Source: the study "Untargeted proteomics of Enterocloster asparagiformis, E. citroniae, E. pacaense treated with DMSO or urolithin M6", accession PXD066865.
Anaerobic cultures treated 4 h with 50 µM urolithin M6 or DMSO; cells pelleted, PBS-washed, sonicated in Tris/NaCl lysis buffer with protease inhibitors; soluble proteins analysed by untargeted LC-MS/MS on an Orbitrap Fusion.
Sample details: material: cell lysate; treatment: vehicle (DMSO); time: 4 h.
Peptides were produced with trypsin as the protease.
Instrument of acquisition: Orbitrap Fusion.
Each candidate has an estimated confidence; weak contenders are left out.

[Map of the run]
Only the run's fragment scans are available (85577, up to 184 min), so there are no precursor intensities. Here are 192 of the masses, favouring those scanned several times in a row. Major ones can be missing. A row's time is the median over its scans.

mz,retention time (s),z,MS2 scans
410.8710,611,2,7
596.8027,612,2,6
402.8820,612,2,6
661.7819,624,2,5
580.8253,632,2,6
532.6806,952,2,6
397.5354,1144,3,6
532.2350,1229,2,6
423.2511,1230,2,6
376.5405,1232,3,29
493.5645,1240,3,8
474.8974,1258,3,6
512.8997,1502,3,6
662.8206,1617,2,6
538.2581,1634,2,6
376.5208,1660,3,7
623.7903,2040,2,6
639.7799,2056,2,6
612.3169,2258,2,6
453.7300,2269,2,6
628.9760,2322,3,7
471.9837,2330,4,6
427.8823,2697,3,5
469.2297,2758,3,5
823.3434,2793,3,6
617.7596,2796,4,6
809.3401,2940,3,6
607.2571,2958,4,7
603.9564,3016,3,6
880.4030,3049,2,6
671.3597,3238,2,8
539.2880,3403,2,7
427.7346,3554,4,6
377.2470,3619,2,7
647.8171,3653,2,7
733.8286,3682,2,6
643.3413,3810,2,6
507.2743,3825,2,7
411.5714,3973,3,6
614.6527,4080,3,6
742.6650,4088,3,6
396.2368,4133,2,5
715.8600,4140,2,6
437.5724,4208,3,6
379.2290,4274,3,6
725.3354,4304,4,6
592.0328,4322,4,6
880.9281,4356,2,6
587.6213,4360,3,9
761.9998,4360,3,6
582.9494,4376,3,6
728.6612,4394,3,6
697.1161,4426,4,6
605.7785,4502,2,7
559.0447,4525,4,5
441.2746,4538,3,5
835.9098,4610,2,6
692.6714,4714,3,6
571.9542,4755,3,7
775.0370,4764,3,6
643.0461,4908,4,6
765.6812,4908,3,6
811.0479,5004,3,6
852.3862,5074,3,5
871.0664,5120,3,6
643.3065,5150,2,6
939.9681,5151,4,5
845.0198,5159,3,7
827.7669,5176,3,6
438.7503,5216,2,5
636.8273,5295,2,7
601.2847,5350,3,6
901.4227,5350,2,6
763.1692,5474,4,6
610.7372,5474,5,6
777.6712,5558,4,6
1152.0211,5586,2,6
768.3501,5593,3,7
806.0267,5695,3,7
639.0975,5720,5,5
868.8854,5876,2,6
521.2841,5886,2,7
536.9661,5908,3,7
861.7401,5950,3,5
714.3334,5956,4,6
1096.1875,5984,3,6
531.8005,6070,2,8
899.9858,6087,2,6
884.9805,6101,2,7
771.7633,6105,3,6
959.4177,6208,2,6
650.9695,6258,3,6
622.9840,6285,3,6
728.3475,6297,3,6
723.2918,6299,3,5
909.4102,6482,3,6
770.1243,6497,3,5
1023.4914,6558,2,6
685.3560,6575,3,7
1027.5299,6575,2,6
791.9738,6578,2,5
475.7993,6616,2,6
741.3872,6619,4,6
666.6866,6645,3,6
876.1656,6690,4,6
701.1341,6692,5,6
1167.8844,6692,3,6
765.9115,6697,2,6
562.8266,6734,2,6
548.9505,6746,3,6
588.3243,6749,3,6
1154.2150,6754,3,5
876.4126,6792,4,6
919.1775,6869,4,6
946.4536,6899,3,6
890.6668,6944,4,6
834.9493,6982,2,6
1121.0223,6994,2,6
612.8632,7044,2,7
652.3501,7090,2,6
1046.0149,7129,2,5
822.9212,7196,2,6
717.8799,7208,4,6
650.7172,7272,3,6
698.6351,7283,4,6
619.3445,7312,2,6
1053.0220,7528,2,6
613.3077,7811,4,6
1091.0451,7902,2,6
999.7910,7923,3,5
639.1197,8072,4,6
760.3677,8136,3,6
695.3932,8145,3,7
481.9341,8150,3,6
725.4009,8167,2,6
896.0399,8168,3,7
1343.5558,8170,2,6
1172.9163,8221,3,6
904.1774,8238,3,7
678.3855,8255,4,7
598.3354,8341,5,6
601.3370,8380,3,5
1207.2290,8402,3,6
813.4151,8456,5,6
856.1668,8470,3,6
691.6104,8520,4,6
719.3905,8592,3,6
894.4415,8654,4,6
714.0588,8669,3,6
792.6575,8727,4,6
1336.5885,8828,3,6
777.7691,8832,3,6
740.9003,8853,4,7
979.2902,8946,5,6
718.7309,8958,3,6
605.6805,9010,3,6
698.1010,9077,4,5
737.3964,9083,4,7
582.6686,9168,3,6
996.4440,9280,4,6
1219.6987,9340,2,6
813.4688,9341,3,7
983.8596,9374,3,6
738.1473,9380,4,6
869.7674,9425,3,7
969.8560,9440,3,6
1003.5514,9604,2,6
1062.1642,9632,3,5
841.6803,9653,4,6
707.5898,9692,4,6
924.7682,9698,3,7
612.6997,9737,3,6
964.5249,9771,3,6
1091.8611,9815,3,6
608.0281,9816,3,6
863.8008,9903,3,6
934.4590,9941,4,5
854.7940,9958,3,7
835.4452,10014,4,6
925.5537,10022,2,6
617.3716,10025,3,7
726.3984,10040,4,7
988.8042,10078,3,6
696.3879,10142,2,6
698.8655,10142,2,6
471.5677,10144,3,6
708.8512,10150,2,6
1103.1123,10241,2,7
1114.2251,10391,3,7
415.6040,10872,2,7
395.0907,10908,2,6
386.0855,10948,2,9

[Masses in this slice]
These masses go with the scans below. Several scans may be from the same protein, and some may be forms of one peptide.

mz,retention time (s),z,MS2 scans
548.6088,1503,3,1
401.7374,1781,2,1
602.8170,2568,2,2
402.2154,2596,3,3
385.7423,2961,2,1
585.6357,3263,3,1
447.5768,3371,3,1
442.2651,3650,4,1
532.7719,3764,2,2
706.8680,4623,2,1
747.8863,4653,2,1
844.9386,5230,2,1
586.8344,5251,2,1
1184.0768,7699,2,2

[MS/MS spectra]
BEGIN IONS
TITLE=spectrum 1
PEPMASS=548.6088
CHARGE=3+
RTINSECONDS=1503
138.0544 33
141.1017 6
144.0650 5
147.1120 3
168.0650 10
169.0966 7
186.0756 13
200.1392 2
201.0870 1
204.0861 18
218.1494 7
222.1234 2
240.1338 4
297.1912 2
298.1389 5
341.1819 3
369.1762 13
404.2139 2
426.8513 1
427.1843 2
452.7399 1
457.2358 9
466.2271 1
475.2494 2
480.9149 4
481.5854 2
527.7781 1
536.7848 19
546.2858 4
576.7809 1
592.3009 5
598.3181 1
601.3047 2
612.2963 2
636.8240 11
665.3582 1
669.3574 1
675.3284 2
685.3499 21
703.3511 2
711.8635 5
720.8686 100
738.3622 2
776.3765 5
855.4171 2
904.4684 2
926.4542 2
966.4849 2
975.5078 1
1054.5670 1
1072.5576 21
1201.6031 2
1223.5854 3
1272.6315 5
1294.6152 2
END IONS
Sequences that fit:
1. APAEPAKT[Glycan:O-HexNAc1]EAAGEAK (confidence 0.90)
From: Extracellular solute-binding protein (GPL26_29335, A0AA41FKZ0, Enterocloster citroniae)
Ions assigned:
| m/z | ion |
|---|---|
| 147.1120 | y1+ |
| 218.1494 | y2+ |
| 404.2139 | y4+ |
| 475.2494 | y5+ |
| 546.2858 | y6+ |
| 675.3284 | y7+ |
| 776.3765 | y8+ |
| 904.4684 | y9+ |
| 452.7399 | y9++ |
| 975.5078 | y10+ |
| 1072.5576 | y11+ |
| 536.7848 | y11++ |
| 1201.6031 | y12+ |
| 601.3047 | y12++ |
| 1272.6315 | y13+ |
| 636.8240 | y13++ |
| 685.3499 | y14++ |
| 169.0966 | b2+ |
| 240.1338 | b3+ |
| 369.1762 | b4+ |
| 466.2271 | b5+ |
| 665.3582 | b7+ |
| 966.4849 | b10+ |
| 1223.5854 | b13+ |
| 612.2963 | b13++ |
| 1294.6152 | b14+ |
| 200.1392 | y2-H2O+ |
| 457.2358 | y5-H2O+ |
| 527.7781 | y11-H2O++ |
| 592.3009 | y12-H2O++ |
| 222.1234 | b3-H2O+ |
| 141.1017 | a2+ |
| 341.1819 | a4+ |
| 138.0544 | oxonium HexNAc fragment |
| 144.0650 | oxonium HexNAc fragment |
| 168.0650 | oxonium HexNAc-2H2O |
| 186.0756 | oxonium HexNAc-H2O |
| 204.0861 | oxonium HexNAc |
| 480.9149 | Y0+++ |
| 720.8686 | Y0++ |
| 201.0870 | int(AE) |
| 297.1912 | int(PAK) |
| 298.1389 | int(PAE) |
| 598.3181 | int(PAKTEA) |

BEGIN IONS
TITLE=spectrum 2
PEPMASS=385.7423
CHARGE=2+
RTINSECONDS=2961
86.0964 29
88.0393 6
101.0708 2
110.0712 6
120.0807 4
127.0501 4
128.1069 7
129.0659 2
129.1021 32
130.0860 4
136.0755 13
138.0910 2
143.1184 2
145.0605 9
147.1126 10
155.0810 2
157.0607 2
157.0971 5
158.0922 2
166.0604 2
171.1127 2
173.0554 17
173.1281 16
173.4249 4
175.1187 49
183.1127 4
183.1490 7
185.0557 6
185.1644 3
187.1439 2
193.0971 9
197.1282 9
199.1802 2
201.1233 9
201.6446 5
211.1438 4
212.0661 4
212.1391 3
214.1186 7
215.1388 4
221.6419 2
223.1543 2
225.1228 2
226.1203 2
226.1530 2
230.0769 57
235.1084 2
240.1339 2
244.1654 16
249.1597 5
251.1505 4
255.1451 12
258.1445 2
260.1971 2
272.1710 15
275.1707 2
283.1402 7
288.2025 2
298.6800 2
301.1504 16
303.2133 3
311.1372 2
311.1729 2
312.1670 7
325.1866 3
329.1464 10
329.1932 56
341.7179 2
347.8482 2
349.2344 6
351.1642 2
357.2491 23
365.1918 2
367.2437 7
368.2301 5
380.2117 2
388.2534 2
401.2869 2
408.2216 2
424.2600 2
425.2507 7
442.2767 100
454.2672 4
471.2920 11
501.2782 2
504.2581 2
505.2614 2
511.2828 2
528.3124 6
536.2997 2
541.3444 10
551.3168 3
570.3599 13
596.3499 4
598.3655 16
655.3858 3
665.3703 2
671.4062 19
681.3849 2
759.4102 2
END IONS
Sequences that fit:
1. VTVNPIK (confidence 0.99)
From: AcrB/AcrD/AcrF family protein (GPL26_23835, A0AA41FJI3, Enterocloster citroniae)
Ions assigned:
| m/z | ion |
|---|---|
| 147.1126 | y1+ |
| 260.1971 | y2+ |
| 357.2491 | y3+ |
| 471.2920 | y4+ |
| 570.3599 | y5+ |
| 671.4062 | y6+ |
| 201.1233 | b2+ |
| 511.2828 | b5+ |
| 129.1021 | y1-H2O+ |
| 130.0860 | y1-NH3+ |
| 454.2672 | y4-NH3+ |
| 183.1127 | b2-H2O+ |
| 173.1281 | a2+ |
| 86.0964 | imm L/I |

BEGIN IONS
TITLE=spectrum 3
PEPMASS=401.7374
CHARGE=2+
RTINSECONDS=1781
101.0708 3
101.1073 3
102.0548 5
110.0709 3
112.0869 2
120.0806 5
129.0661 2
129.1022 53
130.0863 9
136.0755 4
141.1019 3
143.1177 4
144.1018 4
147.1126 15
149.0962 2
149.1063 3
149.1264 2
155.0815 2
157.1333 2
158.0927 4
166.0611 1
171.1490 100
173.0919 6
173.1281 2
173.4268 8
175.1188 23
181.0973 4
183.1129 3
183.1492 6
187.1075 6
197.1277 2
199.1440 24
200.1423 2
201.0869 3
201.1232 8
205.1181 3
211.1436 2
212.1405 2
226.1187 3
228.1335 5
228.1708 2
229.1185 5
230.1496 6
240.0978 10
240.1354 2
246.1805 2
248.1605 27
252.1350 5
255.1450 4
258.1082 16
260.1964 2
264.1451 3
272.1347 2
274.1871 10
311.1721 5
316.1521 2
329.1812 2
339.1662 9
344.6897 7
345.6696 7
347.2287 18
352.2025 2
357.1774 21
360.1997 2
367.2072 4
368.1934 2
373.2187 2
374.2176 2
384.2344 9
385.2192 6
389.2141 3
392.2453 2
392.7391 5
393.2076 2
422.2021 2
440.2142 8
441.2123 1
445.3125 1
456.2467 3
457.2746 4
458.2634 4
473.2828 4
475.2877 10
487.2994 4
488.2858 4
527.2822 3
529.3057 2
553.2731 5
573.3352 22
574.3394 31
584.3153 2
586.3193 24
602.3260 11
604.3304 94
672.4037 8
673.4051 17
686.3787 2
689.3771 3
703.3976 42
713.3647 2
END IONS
Sequences that fit:
1. VVEQVTK (confidence 0.95)
From: AcrB/AcrD/AcrF family protein (GPL26_23835, A0AA41FJI3, Enterocloster citroniae)
Ions assigned:
| m/z | ion |
|---|---|
| 147.1126 | y1+ |
| 248.1605 | y2+ |
| 347.2287 | y3+ |
| 475.2877 | y4+ |
| 604.3304 | y5+ |
| 703.3976 | y6+ |
| 352.2025 | y6++ |
| 199.1440 | b2+ |
| 456.2467 | b4+ |
| 129.1022 | y1-H2O+ |
| 130.0863 | y1-NH3+ |
| 230.1496 | y2-H2O+ |
| 457.2746 | y4-H2O+ |
| 458.2634 | y4-NH3+ |
| 586.3193 | y5-H2O+ |
| 171.1490 | a2+ |
| 173.1281 | int(VT-CO) |
| 183.1129 | int(VT-H2O) |
| 201.1232 | int(VT) |
| 228.1335 | int(QV) |
| 229.1185 | int(VE) |
| 240.0978 | int(EQ-H2O) |
| 258.1082 | int(EQ) |
| 311.1721 | int(QVT-H2O) |
| 329.1812 | int(QVT) |
| 339.1662 | int(VEQ-H2O) |
| 357.1774 | int(VEQ) |
| 101.0708 | imm Q |
| 101.1073 | imm K |
| 102.0548 | imm E |

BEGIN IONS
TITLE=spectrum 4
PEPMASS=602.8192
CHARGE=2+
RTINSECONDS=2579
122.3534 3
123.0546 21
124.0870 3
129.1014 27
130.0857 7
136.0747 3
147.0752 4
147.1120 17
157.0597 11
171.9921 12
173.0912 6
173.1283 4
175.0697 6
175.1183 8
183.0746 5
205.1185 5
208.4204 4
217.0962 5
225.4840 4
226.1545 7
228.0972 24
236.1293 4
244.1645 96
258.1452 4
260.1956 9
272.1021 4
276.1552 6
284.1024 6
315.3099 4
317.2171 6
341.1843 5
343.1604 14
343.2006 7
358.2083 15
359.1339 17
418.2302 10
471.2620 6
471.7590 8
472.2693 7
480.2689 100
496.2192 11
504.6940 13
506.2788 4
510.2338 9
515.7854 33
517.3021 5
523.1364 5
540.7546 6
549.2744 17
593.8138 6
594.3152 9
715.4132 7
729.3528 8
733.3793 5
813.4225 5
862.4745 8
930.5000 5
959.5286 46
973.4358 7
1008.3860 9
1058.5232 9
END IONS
Sequences that fit:
1. SSAPFSRPVEK (confidence 0.99)
From: AcrB/AcrD/AcrF family protein (GPL26_23835, A0AA41FJI3, Enterocloster citroniae)
Ions assigned:
| m/z | ion |
|---|---|
| 147.1120 | y1+ |
| 276.1552 | y2+ |
| 472.2693 | y4+ |
| 715.4132 | y6+ |
| 358.2083 | y6++ |
| 862.4745 | y7+ |
| 959.5286 | y8+ |
| 480.2689 | y8++ |
| 515.7854 | y9++ |
| 175.0697 | b2+ |
| 343.1604 | b4+ |
| 1058.5232 | b10+ |
| 129.1014 | y1-H2O+ |
| 130.0857 | y1-NH3+ |
| 258.1452 | y2-H2O+ |
| 471.2620 | y8-H2O++ |
| 471.7590 | y8-NH3++ |
| 157.0597 | b2-H2O+ |
| 228.0972 | b3-H2O+ |
| 147.0752 | a2+ |
| 593.8138 | precursor-H2O++ |
| 594.3152 | precursor-H2O++ isotope |

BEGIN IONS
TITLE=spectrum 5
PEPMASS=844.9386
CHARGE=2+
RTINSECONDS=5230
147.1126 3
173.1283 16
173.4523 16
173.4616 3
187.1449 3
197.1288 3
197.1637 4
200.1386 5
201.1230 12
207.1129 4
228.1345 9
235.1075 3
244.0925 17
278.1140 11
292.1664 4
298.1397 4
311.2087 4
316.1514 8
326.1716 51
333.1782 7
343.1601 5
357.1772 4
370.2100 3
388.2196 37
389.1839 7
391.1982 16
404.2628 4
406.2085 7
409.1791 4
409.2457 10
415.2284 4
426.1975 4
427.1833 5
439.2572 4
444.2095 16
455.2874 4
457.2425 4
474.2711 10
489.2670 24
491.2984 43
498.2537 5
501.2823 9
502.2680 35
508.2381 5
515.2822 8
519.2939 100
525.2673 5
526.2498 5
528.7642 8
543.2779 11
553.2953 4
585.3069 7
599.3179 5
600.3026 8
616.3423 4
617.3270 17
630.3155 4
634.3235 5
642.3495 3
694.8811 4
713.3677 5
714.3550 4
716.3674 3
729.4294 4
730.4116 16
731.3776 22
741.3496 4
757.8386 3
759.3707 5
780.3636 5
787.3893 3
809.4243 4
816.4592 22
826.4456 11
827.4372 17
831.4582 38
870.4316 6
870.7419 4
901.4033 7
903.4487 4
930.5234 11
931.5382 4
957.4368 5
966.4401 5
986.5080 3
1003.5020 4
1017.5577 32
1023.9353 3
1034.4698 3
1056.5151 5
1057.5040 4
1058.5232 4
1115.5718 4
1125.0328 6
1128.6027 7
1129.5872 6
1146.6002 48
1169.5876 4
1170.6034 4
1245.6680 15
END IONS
Sequences that fit:
1. SLDQVESVTLQTPSGK (confidence 0.99)
From: a variant or close relative of AcrB/AcrD/AcrF family protein (GPL26_23835, A0AA41FJI3, Enterocloster citroniae)
Ions assigned:
| m/z | ion |
|---|---|
| 147.1126 | y1+ |
| 388.2196 | y4+ |
| 489.2670 | y5+ |
| 617.3270 | y6+ |
| 730.4116 | y7+ |
| 831.4582 | y8+ |
| 930.5234 | y9+ |
| 1017.5577 | y10+ |
| 1146.6002 | y11+ |
| 1245.6680 | y12+ |
| 201.1230 | b2+ |
| 316.1514 | b3+ |
| 444.2095 | b4+ |
| 543.2779 | b5+ |
| 370.2100 | y4-H2O+ |
| 599.3179 | y6-H2O+ |
| 600.3026 | y6-NH3+ |
| 298.1397 | b3-H2O+ |
| 426.1975 | b4-H2O+ |
| 427.1833 | b4-NH3+ |
| 525.2673 | b5-H2O+ |
| 526.2498 | b5-NH3+ |
| 173.1283 | a2+ |
| 515.2822 | a5+ |
| 343.1601 | int(DQV) |
| 357.1772 | int(LDQ) |

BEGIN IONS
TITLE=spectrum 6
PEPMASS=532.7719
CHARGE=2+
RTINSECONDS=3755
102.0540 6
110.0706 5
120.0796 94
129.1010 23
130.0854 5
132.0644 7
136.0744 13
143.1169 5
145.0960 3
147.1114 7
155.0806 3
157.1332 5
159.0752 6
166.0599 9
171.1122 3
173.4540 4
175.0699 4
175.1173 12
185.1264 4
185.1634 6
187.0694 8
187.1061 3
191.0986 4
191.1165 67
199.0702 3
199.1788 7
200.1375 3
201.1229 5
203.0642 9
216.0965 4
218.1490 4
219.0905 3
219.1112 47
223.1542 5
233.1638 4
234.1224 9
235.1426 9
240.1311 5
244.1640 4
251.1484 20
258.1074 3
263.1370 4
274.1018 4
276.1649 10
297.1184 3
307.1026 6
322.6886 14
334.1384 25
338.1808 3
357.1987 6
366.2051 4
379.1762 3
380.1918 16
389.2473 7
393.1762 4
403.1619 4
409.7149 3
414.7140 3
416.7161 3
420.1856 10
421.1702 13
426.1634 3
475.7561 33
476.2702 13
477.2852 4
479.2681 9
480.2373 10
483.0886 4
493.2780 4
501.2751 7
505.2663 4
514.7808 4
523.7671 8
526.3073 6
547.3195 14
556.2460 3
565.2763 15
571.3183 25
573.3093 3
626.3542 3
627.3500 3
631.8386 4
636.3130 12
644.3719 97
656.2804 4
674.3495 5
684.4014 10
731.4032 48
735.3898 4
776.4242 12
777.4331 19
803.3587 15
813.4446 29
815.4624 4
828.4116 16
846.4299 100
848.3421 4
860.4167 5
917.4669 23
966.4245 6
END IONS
Sequences that fit:
1. FADSPASITR (confidence 0.99)
From: AcrB/AcrD/AcrF family protein (GPL26_23835, A0AA41FJI3, Enterocloster citroniae)
Ions assigned:
| m/z | ion |
|---|---|
| 175.1173 | y1+ |
| 276.1649 | y2+ |
| 389.2473 | y3+ |
| 547.3195 | y5+ |
| 644.3719 | y6+ |
| 322.6886 | y6++ |
| 731.4032 | y7+ |
| 366.2051 | y7++ |
| 846.4299 | y8+ |
| 917.4669 | y9+ |
| 219.1112 | b2+ |
| 334.1384 | b3+ |
| 421.1702 | b4+ |
| 626.3542 | y6-H2O+ |
| 627.3500 | y6-NH3+ |
| 357.1987 | y7-H2O++ |
| 828.4116 | y8-H2O+ |
| 414.7140 | y8-H2O++ |
| 403.1619 | b4-H2O+ |
| 191.1165 | a2+ |
| 393.1762 | a4+ |
| 523.7671 | precursor-H2O++ |
| 159.0752 | int(AS) |
| 175.0699 | int(DS-CO) |
| 187.0694 | int(AD) |
| 201.1229 | int(SI) |
| 203.0642 | int(DS) |
| 274.1018 | int(ADS) |
| 120.0796 | imm F |

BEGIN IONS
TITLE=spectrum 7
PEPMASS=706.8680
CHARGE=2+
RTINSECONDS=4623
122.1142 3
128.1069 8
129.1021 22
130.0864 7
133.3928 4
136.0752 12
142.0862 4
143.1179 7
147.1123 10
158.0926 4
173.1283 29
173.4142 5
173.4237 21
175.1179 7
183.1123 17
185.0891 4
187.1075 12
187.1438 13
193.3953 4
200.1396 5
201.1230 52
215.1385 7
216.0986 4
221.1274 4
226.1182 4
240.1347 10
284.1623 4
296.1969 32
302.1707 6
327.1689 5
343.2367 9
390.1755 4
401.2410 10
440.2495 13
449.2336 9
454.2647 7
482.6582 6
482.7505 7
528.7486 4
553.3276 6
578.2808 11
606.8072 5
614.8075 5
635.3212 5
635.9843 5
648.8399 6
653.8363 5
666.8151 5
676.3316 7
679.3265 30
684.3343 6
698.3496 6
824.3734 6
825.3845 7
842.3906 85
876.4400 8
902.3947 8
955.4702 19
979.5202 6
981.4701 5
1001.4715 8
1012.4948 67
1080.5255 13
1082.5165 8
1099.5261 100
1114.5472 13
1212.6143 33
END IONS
Sequences that fit:
1. VTISGIYTENSTK (confidence 0.99)
From: AcrB/AcrD/AcrF family protein (GPL26_23835, A0AA41FJI3, Enterocloster citroniae)
Ions assigned:
| m/z | ion |
|---|---|
| 147.1123 | y1+ |
| 449.2336 | y4+ |
| 578.2808 | y5+ |
| 679.3265 | y6+ |
| 842.3906 | y7+ |
| 955.4702 | y8+ |
| 1012.4948 | y9+ |
| 1099.5261 | y10+ |
| 1212.6143 | y11+ |
| 606.8072 | y11++ |
| 201.1230 | b2+ |
| 401.2410 | b4+ |
| 129.1021 | y1-H2O+ |
| 130.0864 | y1-NH3+ |
| 824.3734 | y7-H2O+ |
| 1082.5165 | y10-NH3+ |
| 183.1123 | b2-H2O+ |
| 296.1969 | b3-H2O+ |
| 440.2495 | b5-H2O+ |
| 553.3276 | b6-H2O+ |
| 173.1283 | a2+ |
| 698.3496 | precursor-NH3++ |
| 187.1438 | int(TI-CO) |
| 215.1385 | int(TI) |
| 284.1623 | int(TIS-H2O) |
| 302.1707 | int(TIS) |
| 136.0752 | imm Y |

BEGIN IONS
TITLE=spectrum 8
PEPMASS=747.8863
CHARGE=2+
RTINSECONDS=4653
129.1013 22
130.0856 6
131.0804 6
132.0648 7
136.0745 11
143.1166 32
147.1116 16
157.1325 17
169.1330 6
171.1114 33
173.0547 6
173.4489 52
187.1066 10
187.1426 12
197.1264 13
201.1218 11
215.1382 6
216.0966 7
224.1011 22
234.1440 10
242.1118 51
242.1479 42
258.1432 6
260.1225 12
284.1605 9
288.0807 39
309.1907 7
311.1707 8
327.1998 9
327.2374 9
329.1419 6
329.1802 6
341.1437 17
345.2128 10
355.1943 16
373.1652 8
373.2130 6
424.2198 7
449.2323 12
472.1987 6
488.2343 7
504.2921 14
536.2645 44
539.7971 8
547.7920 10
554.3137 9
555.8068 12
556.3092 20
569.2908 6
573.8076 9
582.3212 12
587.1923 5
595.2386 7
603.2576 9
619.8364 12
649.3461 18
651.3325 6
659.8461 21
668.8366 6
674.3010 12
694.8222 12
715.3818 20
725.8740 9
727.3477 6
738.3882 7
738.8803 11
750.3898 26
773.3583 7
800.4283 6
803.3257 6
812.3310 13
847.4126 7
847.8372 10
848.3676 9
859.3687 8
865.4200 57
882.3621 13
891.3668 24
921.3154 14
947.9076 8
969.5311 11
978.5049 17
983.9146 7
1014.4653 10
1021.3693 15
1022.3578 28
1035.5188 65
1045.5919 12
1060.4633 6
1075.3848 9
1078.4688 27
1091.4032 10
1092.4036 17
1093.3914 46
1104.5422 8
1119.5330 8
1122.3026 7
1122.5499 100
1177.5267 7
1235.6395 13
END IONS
Sequences that fit:
1. ASTLSGLDTISSQSK (confidence 0.99)
From: AcrB/AcrD/AcrF family protein (GPL26_23835, A0AA41FJI3, Enterocloster citroniae)
Ions assigned:
| m/z | ion |
|---|---|
| 147.1116 | y1+ |
| 234.1440 | y2+ |
| 449.2323 | y4+ |
| 536.2645 | y5+ |
| 649.3461 | y6+ |
| 750.3898 | y7+ |
| 865.4200 | y8+ |
| 978.5049 | y9+ |
| 1035.5188 | y10+ |
| 1122.5499 | y11+ |
| 1235.6395 | y12+ |
| 260.1225 | b3+ |
| 129.1013 | y1-H2O+ |
| 130.0856 | y1-NH3+ |
| 847.4126 | y8-H2O+ |
| 1104.5422 | y11-H2O+ |
| 659.8461 | y13-H2O++ |
| 242.1118 | b3-H2O+ |
| 355.1943 | b4-H2O+ |
| 131.0804 | a2+ |
| 738.8803 | precursor-H2O++ |
| 258.1432 | int(LSG) |

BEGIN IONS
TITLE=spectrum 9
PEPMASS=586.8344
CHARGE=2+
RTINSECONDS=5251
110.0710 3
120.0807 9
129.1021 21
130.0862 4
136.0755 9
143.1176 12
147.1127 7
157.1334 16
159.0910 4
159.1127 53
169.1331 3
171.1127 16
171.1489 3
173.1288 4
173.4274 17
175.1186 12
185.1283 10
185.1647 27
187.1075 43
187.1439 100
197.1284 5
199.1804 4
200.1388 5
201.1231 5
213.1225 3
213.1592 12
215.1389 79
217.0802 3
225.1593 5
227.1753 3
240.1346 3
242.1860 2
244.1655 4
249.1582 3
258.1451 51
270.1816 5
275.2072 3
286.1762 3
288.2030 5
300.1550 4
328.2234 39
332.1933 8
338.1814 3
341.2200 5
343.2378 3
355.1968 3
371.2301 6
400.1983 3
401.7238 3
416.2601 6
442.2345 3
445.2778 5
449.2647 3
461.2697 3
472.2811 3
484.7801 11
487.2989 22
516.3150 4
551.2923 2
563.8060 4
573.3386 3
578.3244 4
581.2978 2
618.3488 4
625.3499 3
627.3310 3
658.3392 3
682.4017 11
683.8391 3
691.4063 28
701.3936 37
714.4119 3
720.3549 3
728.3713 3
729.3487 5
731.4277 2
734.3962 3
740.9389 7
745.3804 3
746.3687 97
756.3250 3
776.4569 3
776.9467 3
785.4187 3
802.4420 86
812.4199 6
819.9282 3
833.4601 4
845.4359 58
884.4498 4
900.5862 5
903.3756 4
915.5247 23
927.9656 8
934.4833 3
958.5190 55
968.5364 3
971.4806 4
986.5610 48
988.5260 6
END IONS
Sequences that fit:
1. SVALTDVAQIR (confidence 0.99)
From: a variant or close relative of AcrB/AcrD/AcrF family protein (GPL26_23835, A0AA41FJI3, Enterocloster citroniae)
Ions assigned:
| m/z | ion |
|---|---|
| 175.1186 | y1+ |
| 288.2030 | y2+ |
| 416.2601 | y3+ |
| 487.2989 | y4+ |
| 701.3936 | y6+ |
| 802.4420 | y7+ |
| 401.7238 | y7++ |
| 915.5247 | y8+ |
| 986.5610 | y9+ |
| 187.1075 | b2+ |
| 258.1451 | b3+ |
| 371.2301 | b4+ |
| 472.2811 | b5+ |
| 785.4187 | y7-NH3+ |
| 449.2647 | y8-H2O++ |
| 484.7801 | y9-H2O++ |
| 240.1346 | b3-H2O+ |
| 159.1127 | a2+ |
| 578.3244 | precursor-NH3++ |
| 286.1762 | int(ALT) |
Likely co-fragmented peptide: ALDAALTQIEK (2+), giving y1+ 147.1127, b2+ 185.1283, b3+ 300.1550, y5+ 618.3488, y6+ 731.4277, y9+ 988.5260

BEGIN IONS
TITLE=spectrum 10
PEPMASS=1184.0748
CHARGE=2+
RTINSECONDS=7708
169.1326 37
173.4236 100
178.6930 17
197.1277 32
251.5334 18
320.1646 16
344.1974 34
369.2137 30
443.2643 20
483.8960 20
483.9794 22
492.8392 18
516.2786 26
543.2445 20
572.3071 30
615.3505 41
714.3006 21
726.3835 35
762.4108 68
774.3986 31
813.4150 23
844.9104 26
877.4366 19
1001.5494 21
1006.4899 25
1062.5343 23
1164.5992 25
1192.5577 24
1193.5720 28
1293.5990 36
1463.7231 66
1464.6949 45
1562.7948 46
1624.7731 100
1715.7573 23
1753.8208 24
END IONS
Sequences that fit:
1. GVAEGEYVVGLTWEDPAANYVK (confidence 0.90)
From: Extracellular solute-binding protein (GPL26_29335, A0AA41FKZ0, Enterocloster citroniae)
Ions assigned:
| m/z | ion |
|---|---|
| 762.4108 | y7+ |
| 877.4366 | y8+ |
| 1006.4899 | y9+ |
| 1192.5577 | y10+ |
| 1293.5990 | y11+ |
| 1463.7231 | y13+ |
| 1562.7948 | y14+ |
| 543.2445 | b6+ |

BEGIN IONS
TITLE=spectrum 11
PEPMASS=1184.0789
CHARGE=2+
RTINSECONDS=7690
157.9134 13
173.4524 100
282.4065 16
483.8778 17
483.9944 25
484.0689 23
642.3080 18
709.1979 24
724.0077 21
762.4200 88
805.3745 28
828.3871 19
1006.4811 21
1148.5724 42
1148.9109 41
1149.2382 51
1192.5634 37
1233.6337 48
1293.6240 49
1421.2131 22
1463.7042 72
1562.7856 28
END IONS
Same precursor as scan 10 and at about the same time. Recurring here: scan 10's y7+, y9+, y10+, y11+, y13+ and y14+.
Sequences that fit:
1. GVAEGEYVVGLTWEDPAANYVK (confidence 0.90)
From: Extracellular solute-binding protein (GPL26_29335, A0AA41FKZ0, Enterocloster citroniae)
Ions assigned:
| m/z | ion |
|---|---|
| 762.4200 | y7+ |
| 1006.4811 | y9+ |
| 1192.5634 | y10+ |
| 1293.6240 | y11+ |
| 1463.7042 | y13+ |
| 1562.7856 | y14+ |
| 805.3745 | b8+ |

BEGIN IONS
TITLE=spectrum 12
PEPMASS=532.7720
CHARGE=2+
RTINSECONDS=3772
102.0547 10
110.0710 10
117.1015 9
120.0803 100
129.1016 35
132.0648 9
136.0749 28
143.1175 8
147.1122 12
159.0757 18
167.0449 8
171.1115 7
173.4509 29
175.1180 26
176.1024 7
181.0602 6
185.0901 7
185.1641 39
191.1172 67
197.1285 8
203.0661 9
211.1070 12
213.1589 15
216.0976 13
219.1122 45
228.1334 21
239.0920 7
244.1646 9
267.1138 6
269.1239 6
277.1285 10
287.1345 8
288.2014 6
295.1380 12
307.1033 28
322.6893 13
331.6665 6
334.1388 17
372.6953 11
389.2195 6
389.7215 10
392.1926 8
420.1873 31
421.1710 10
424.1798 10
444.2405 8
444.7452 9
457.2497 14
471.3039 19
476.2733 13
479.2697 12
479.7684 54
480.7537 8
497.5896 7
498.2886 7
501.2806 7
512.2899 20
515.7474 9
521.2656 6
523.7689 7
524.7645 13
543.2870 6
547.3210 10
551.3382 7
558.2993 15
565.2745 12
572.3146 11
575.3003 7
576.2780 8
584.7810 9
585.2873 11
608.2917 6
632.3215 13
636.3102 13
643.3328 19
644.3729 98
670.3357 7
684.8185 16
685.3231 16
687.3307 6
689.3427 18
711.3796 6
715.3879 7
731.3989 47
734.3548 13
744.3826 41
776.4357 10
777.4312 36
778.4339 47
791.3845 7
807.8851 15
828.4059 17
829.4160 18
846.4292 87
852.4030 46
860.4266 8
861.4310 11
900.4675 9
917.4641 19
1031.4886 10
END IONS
Same precursor as scan 6 and at about the same time. The peaks in common include scan 6's b4+, y1+, y5+, y6+, y6++, y7+, y8+ and y9+.
Sequences that fit:
1. FADSPASITR (confidence 0.99)
From: AcrB/AcrD/AcrF family protein (GPL26_23835, A0AA41FJI3, Enterocloster citroniae)
Ions assigned:
| m/z | ion |
|---|---|
| 175.1180 | y1+ |
| 547.3210 | y5+ |
| 644.3729 | y6+ |
| 322.6893 | y6++ |
| 731.3989 | y7+ |
| 846.4292 | y8+ |
| 917.4641 | y9+ |
| 219.1122 | b2+ |
| 334.1388 | b3+ |
| 421.1710 | b4+ |
| 191.1172 | a2+ |
| 523.7689 | precursor-H2O++ |
| 120.0803 | imm F |

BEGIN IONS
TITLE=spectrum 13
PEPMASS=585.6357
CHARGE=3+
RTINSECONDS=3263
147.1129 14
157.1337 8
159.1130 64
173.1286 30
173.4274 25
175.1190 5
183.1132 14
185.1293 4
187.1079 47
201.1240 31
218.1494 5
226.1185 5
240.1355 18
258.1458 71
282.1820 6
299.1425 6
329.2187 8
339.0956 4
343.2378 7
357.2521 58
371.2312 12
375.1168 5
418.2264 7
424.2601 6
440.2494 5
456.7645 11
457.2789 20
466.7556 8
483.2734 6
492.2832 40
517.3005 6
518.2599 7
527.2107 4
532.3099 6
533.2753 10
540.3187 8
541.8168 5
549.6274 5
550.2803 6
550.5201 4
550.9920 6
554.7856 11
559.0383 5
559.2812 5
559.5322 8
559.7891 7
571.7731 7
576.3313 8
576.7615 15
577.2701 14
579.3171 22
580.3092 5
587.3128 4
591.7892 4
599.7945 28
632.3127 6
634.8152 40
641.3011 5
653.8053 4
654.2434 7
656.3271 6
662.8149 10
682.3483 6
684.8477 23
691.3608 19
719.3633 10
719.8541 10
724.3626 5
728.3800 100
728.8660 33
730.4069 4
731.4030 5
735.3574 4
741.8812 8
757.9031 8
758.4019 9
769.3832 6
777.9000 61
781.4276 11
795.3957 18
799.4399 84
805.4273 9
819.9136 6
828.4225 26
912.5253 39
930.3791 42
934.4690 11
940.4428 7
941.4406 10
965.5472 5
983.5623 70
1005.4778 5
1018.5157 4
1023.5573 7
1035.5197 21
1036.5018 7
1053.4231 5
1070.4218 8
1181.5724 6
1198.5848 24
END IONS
Sequences that fit:
1. VTVSGIYTENSNKNTK (confidence 0.99)
From: a variant or close relative of AcrB/AcrD/AcrF family protein (GPL26_23835, A0AA41FJI3, Enterocloster citroniae)
Ions assigned:
| m/z | ion |
|---|---|
| 147.1129 | y1+ |
| 805.4273 | y7+ |
| 934.4690 | y8+ |
| 1035.5197 | y9+ |
| 518.2599 | y9++ |
| 1198.5848 | y10+ |
| 599.7945 | y10++ |
| 656.3271 | y11++ |
| 684.8477 | y12++ |
| 777.9000 | y14++ |
| 828.4225 | y15++ |
| 201.1240 | b2+ |
| 587.3128 | y5-NH3+ |
| 1181.5724 | y10-NH3+ |
| 719.3633 | y13-H2O++ |
| 719.8541 | y13-NH3++ |
| 769.3832 | y14-NH3++ |
| 819.9136 | y15-NH3++ |
| 183.1132 | b2-H2O+ |
| 282.1820 | b3-H2O+ |
| 173.1286 | a2+ |
| 240.1355 | int(SGI-H2O) |
| 258.1458 | int(SGI) |

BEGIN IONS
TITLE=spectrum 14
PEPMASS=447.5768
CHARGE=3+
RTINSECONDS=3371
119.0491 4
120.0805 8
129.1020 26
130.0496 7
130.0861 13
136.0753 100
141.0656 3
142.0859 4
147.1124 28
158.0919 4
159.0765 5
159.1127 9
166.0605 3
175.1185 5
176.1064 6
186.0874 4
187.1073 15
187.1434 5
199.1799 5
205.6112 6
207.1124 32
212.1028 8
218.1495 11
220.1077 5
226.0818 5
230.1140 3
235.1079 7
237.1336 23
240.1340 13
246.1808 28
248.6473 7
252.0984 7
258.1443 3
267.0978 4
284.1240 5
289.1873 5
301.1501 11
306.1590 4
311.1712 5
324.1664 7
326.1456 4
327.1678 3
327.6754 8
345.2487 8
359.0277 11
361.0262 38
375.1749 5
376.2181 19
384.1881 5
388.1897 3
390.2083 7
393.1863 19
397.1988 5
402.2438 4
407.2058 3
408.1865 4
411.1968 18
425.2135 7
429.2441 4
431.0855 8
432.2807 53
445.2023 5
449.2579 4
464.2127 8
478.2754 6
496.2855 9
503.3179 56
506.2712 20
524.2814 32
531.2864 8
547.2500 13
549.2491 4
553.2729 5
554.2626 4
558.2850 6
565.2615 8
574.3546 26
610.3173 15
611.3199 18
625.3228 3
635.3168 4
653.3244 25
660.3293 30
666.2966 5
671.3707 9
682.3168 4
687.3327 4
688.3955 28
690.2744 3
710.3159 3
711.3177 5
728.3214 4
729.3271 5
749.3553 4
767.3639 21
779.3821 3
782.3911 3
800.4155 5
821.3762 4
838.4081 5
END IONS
Sequences that fit:
1. VHSSLENAASVVK (confidence 0.99)
From: AcrB/AcrD/AcrF family protein (GPL26_23835, A0AA41FJI3, Enterocloster citroniae)
Ions assigned:
| m/z | ion |
|---|---|
| 147.1124 | y1+ |
| 246.1808 | y2+ |
| 345.2487 | y3+ |
| 432.2807 | y4+ |
| 503.3179 | y5+ |
| 574.3546 | y6+ |
| 688.3955 | y7+ |
| 237.1336 | b2+ |
| 324.1664 | b3+ |
| 411.1968 | b4+ |
| 524.2814 | b5+ |
| 653.3244 | b6+ |
| 327.1678 | b6++ |
| 767.3639 | b7+ |
| 384.1881 | b7++ |
| 838.4081 | b8+ |
| 129.1020 | y1-H2O+ |
| 130.0861 | y1-NH3+ |
| 671.3707 | y7-NH3+ |
| 800.4155 | y8-NH3+ |
| 306.1590 | b3-H2O+ |
| 393.1863 | b4-H2O+ |
| 506.2712 | b5-H2O+ |
| 635.3168 | b6-H2O+ |
| 749.3553 | b7-H2O+ |
| 821.3762 | b8-NH3+ |
| 496.2855 | a5+ |
| 141.0656 | int(AS-H2O) |
| 158.0919 | int(NA-CO) |
| 159.0765 | int(AS) |
| 159.1127 | int(SV-CO) |
| 186.0874 | int(NA) |
| 187.1073 | int(SV) |
| 212.1028 | int(AAS-H2O) |
| 230.1140 | int(AAS) |
| 240.1340 | int(ASV-H2O) |
| 258.1443 | int(ASV) |
| 425.2135 | int(HSSL) |

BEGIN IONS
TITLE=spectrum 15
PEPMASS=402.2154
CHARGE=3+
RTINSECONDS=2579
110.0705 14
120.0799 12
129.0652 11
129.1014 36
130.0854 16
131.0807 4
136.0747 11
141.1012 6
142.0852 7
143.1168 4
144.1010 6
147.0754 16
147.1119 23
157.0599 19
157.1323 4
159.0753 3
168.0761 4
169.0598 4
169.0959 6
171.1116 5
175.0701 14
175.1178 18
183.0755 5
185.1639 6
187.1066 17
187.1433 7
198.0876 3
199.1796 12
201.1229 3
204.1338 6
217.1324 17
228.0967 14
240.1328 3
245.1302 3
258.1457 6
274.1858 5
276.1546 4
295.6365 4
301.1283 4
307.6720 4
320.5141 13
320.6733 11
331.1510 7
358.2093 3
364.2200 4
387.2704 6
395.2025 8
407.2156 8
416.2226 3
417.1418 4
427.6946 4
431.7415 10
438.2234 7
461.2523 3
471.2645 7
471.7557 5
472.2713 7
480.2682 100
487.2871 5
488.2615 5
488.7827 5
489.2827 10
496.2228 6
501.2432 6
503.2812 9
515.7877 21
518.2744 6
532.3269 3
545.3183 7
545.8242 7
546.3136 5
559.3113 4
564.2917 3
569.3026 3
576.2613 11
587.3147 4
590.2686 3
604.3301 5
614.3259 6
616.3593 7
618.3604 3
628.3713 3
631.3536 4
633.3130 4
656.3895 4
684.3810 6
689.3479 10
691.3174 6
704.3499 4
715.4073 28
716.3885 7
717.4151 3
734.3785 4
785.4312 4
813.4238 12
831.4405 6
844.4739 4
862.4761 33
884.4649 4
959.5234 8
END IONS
The same neutral mass as scan 4, at another charge and at about the same time. Shared peaks include scan 4's y2+, y4+, y6+, y6++, y7+, y8+, y8++ and y9++.
Sequences that fit:
1. SSAPFSRPVEK (confidence 0.99)
From: AcrB/AcrD/AcrF family protein (GPL26_23835, A0AA41FJI3, Enterocloster citroniae)
Ions assigned:
| m/z | ion |
|---|---|
| 147.1119 | y1+ |
| 276.1546 | y2+ |
| 472.2713 | y4+ |
| 628.3713 | y5+ |
| 715.4073 | y6+ |
| 358.2093 | y6++ |
| 862.4761 | y7+ |
| 431.7415 | y7++ |
| 959.5234 | y8+ |
| 480.2682 | y8++ |
| 320.5141 | y8+++ |
| 515.7877 | y9++ |
| 559.3113 | y10++ |
| 175.0701 | b2+ |
| 129.1014 | y1-H2O+ |
| 130.0854 | y1-NH3+ |
| 258.1457 | y2-H2O+ |
| 844.4739 | y7-H2O+ |
| 471.2645 | y8-H2O++ |
| 471.7557 | y8-NH3++ |
| 157.0599 | b2-H2O+ |
| 228.0967 | b3-H2O+ |
| 147.0754 | a2+ |
| 131.0807 | int(SA-CO) |
| 141.1012 | int(AP-CO) |
| 159.0753 | int(SA) |
| 169.0959 | int(AP) |
| 217.1324 | int(PF-CO) |
| 245.1302 | int(PF) |
| 488.2615 | int(PFSR) |
| 684.3810 | int(PFSRPV) |
| 120.0799 | imm F |

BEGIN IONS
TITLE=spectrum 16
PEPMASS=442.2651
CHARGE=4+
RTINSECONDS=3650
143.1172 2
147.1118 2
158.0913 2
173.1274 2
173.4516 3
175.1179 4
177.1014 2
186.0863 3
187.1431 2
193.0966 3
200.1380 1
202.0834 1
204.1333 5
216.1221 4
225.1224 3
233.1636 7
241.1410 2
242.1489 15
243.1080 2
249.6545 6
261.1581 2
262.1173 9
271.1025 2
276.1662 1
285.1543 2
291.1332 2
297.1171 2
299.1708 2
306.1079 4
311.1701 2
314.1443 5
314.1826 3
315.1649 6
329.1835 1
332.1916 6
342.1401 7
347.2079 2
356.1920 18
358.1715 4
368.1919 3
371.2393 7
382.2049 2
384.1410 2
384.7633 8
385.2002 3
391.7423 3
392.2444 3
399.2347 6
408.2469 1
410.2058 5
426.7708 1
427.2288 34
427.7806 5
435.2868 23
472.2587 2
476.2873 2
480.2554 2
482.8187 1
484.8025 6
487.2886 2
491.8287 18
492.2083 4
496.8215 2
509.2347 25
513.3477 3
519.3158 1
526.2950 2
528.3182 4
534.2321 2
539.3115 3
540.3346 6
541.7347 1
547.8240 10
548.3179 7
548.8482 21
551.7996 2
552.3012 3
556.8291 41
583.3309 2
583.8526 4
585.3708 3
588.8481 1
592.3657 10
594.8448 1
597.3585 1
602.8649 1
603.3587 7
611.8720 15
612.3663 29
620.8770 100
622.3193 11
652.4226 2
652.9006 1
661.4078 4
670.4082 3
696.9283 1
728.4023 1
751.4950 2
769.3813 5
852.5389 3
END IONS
Sequences that fit:
1. IQNAVGSNLTVRPLRK (confidence 0.99)
From: Extracellular solute-binding protein (GPL26_29335, A0AA41FKZ0, Enterocloster citroniae)
Ions assigned:
| m/z | ion |
|---|---|
| 147.1118 | y1+ |
| 513.3477 | y4+ |
| 384.7633 | y6++ |
| 435.2868 | y7++ |
| 491.8287 | y8++ |
| 548.8482 | y9++ |
| 592.3657 | y10++ |
| 620.8770 | y11++ |
| 670.4082 | y12++ |
| 242.1489 | b2+ |
| 356.1920 | b3+ |
| 427.2288 | b4+ |
| 526.2950 | b5+ |
| 200.1380 | y3-NH3++ |
| 652.4226 | y5-NH3+ |
| 751.4950 | y6-NH3+ |
| 852.5389 | y7-NH3+ |
| 426.7708 | y7-NH3++ |
| 482.8187 | y8-H2O++ |
| 540.3346 | y9-NH3++ |
| 583.8526 | y10-NH3++ |
| 611.8720 | y11-H2O++ |
| 612.3663 | y11-NH3++ |
| 661.4078 | y12-H2O++ |
| 696.9283 | y13-H2O++ |
| 225.1224 | b2-NH3+ |
| 410.2058 | b4-NH3+ |
| 399.2347 | a4+ |
| 158.0913 | int(NA-CO) |
| 186.0863 | int(NA) |
| 202.0834 | int(SN) |
| 243.1080 | int(QN) |
| 285.1543 | int(NAV) |
| 311.1701 | int(NLT-H2O) |
| 314.1443 | int(QNA) |
| 315.1649 | int(SNL) |
| 329.1835 | int(NLT) |
| 358.1715 | int(VGSN) |

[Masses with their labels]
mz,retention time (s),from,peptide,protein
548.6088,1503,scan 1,APAEPAKT[Glycan:O-HexNAc1]EAAGEAK,Extracellular solute-binding protein (A0AA41FKZ0)
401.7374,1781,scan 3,VVEQVTK,AcrB/AcrD/AcrF family protein (A0AA41FJI3)
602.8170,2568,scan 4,SSAPFSRPVEK,AcrB/AcrD/AcrF family protein (A0AA41FJI3)
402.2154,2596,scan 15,SSAPFSRPVEK,AcrB/AcrD/AcrF family protein (A0AA41FJI3)
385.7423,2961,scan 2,VTVNPIK,AcrB/AcrD/AcrF family protein (A0AA41FJI3)
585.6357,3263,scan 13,VTVSGIYTENSNKNTK,a variant or close relative of AcrB/AcrD/AcrF family protein (A0AA41FJI3)
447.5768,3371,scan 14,VHSSLENAASVVK,AcrB/AcrD/AcrF family protein (A0AA41FJI3)
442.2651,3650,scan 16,IQNAVGSNLTVRPLRK,Extracellular solute-binding protein (A0AA41FKZ0)
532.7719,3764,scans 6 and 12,FADSPASITR,AcrB/AcrD/AcrF family protein (A0AA41FJI3)
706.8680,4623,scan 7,VTISGIYTENSTK,AcrB/AcrD/AcrF family protein (A0AA41FJI3)
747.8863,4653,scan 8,ASTLSGLDTISSQSK,AcrB/AcrD/AcrF family protein (A0AA41FJI3)
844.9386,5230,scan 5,SLDQVESVTLQTPSGK,a variant or close relative of AcrB/AcrD/AcrF family protein (A0AA41FJI3)
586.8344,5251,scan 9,SVALTDVAQIR,a variant or close relative of AcrB/AcrD/AcrF family protein (A0AA41FJI3)
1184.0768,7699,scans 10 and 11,GVAEGEYVVGLTWEDPAANYVK,Extracellular solute-binding protein (A0AA41FKZ0)

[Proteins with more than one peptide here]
- Scans 1, 10, 11 and 16: 3 peptides of Extracellular solute-binding protein (GPL26_29335, A0AA41FKZ0, Enterocloster citroniae). These scans cover residues 30-44, 244-265 and 310-325 of its 370 residues.
- Scans 2, 3, 4, 5, 6, 7, 8, 9, 12, 13, 14 and 15: 10 peptides of AcrB/AcrD/AcrF family protein (GPL26_23835, A0AA41FJI3, Enterocloster citroniae) or of its close relatives.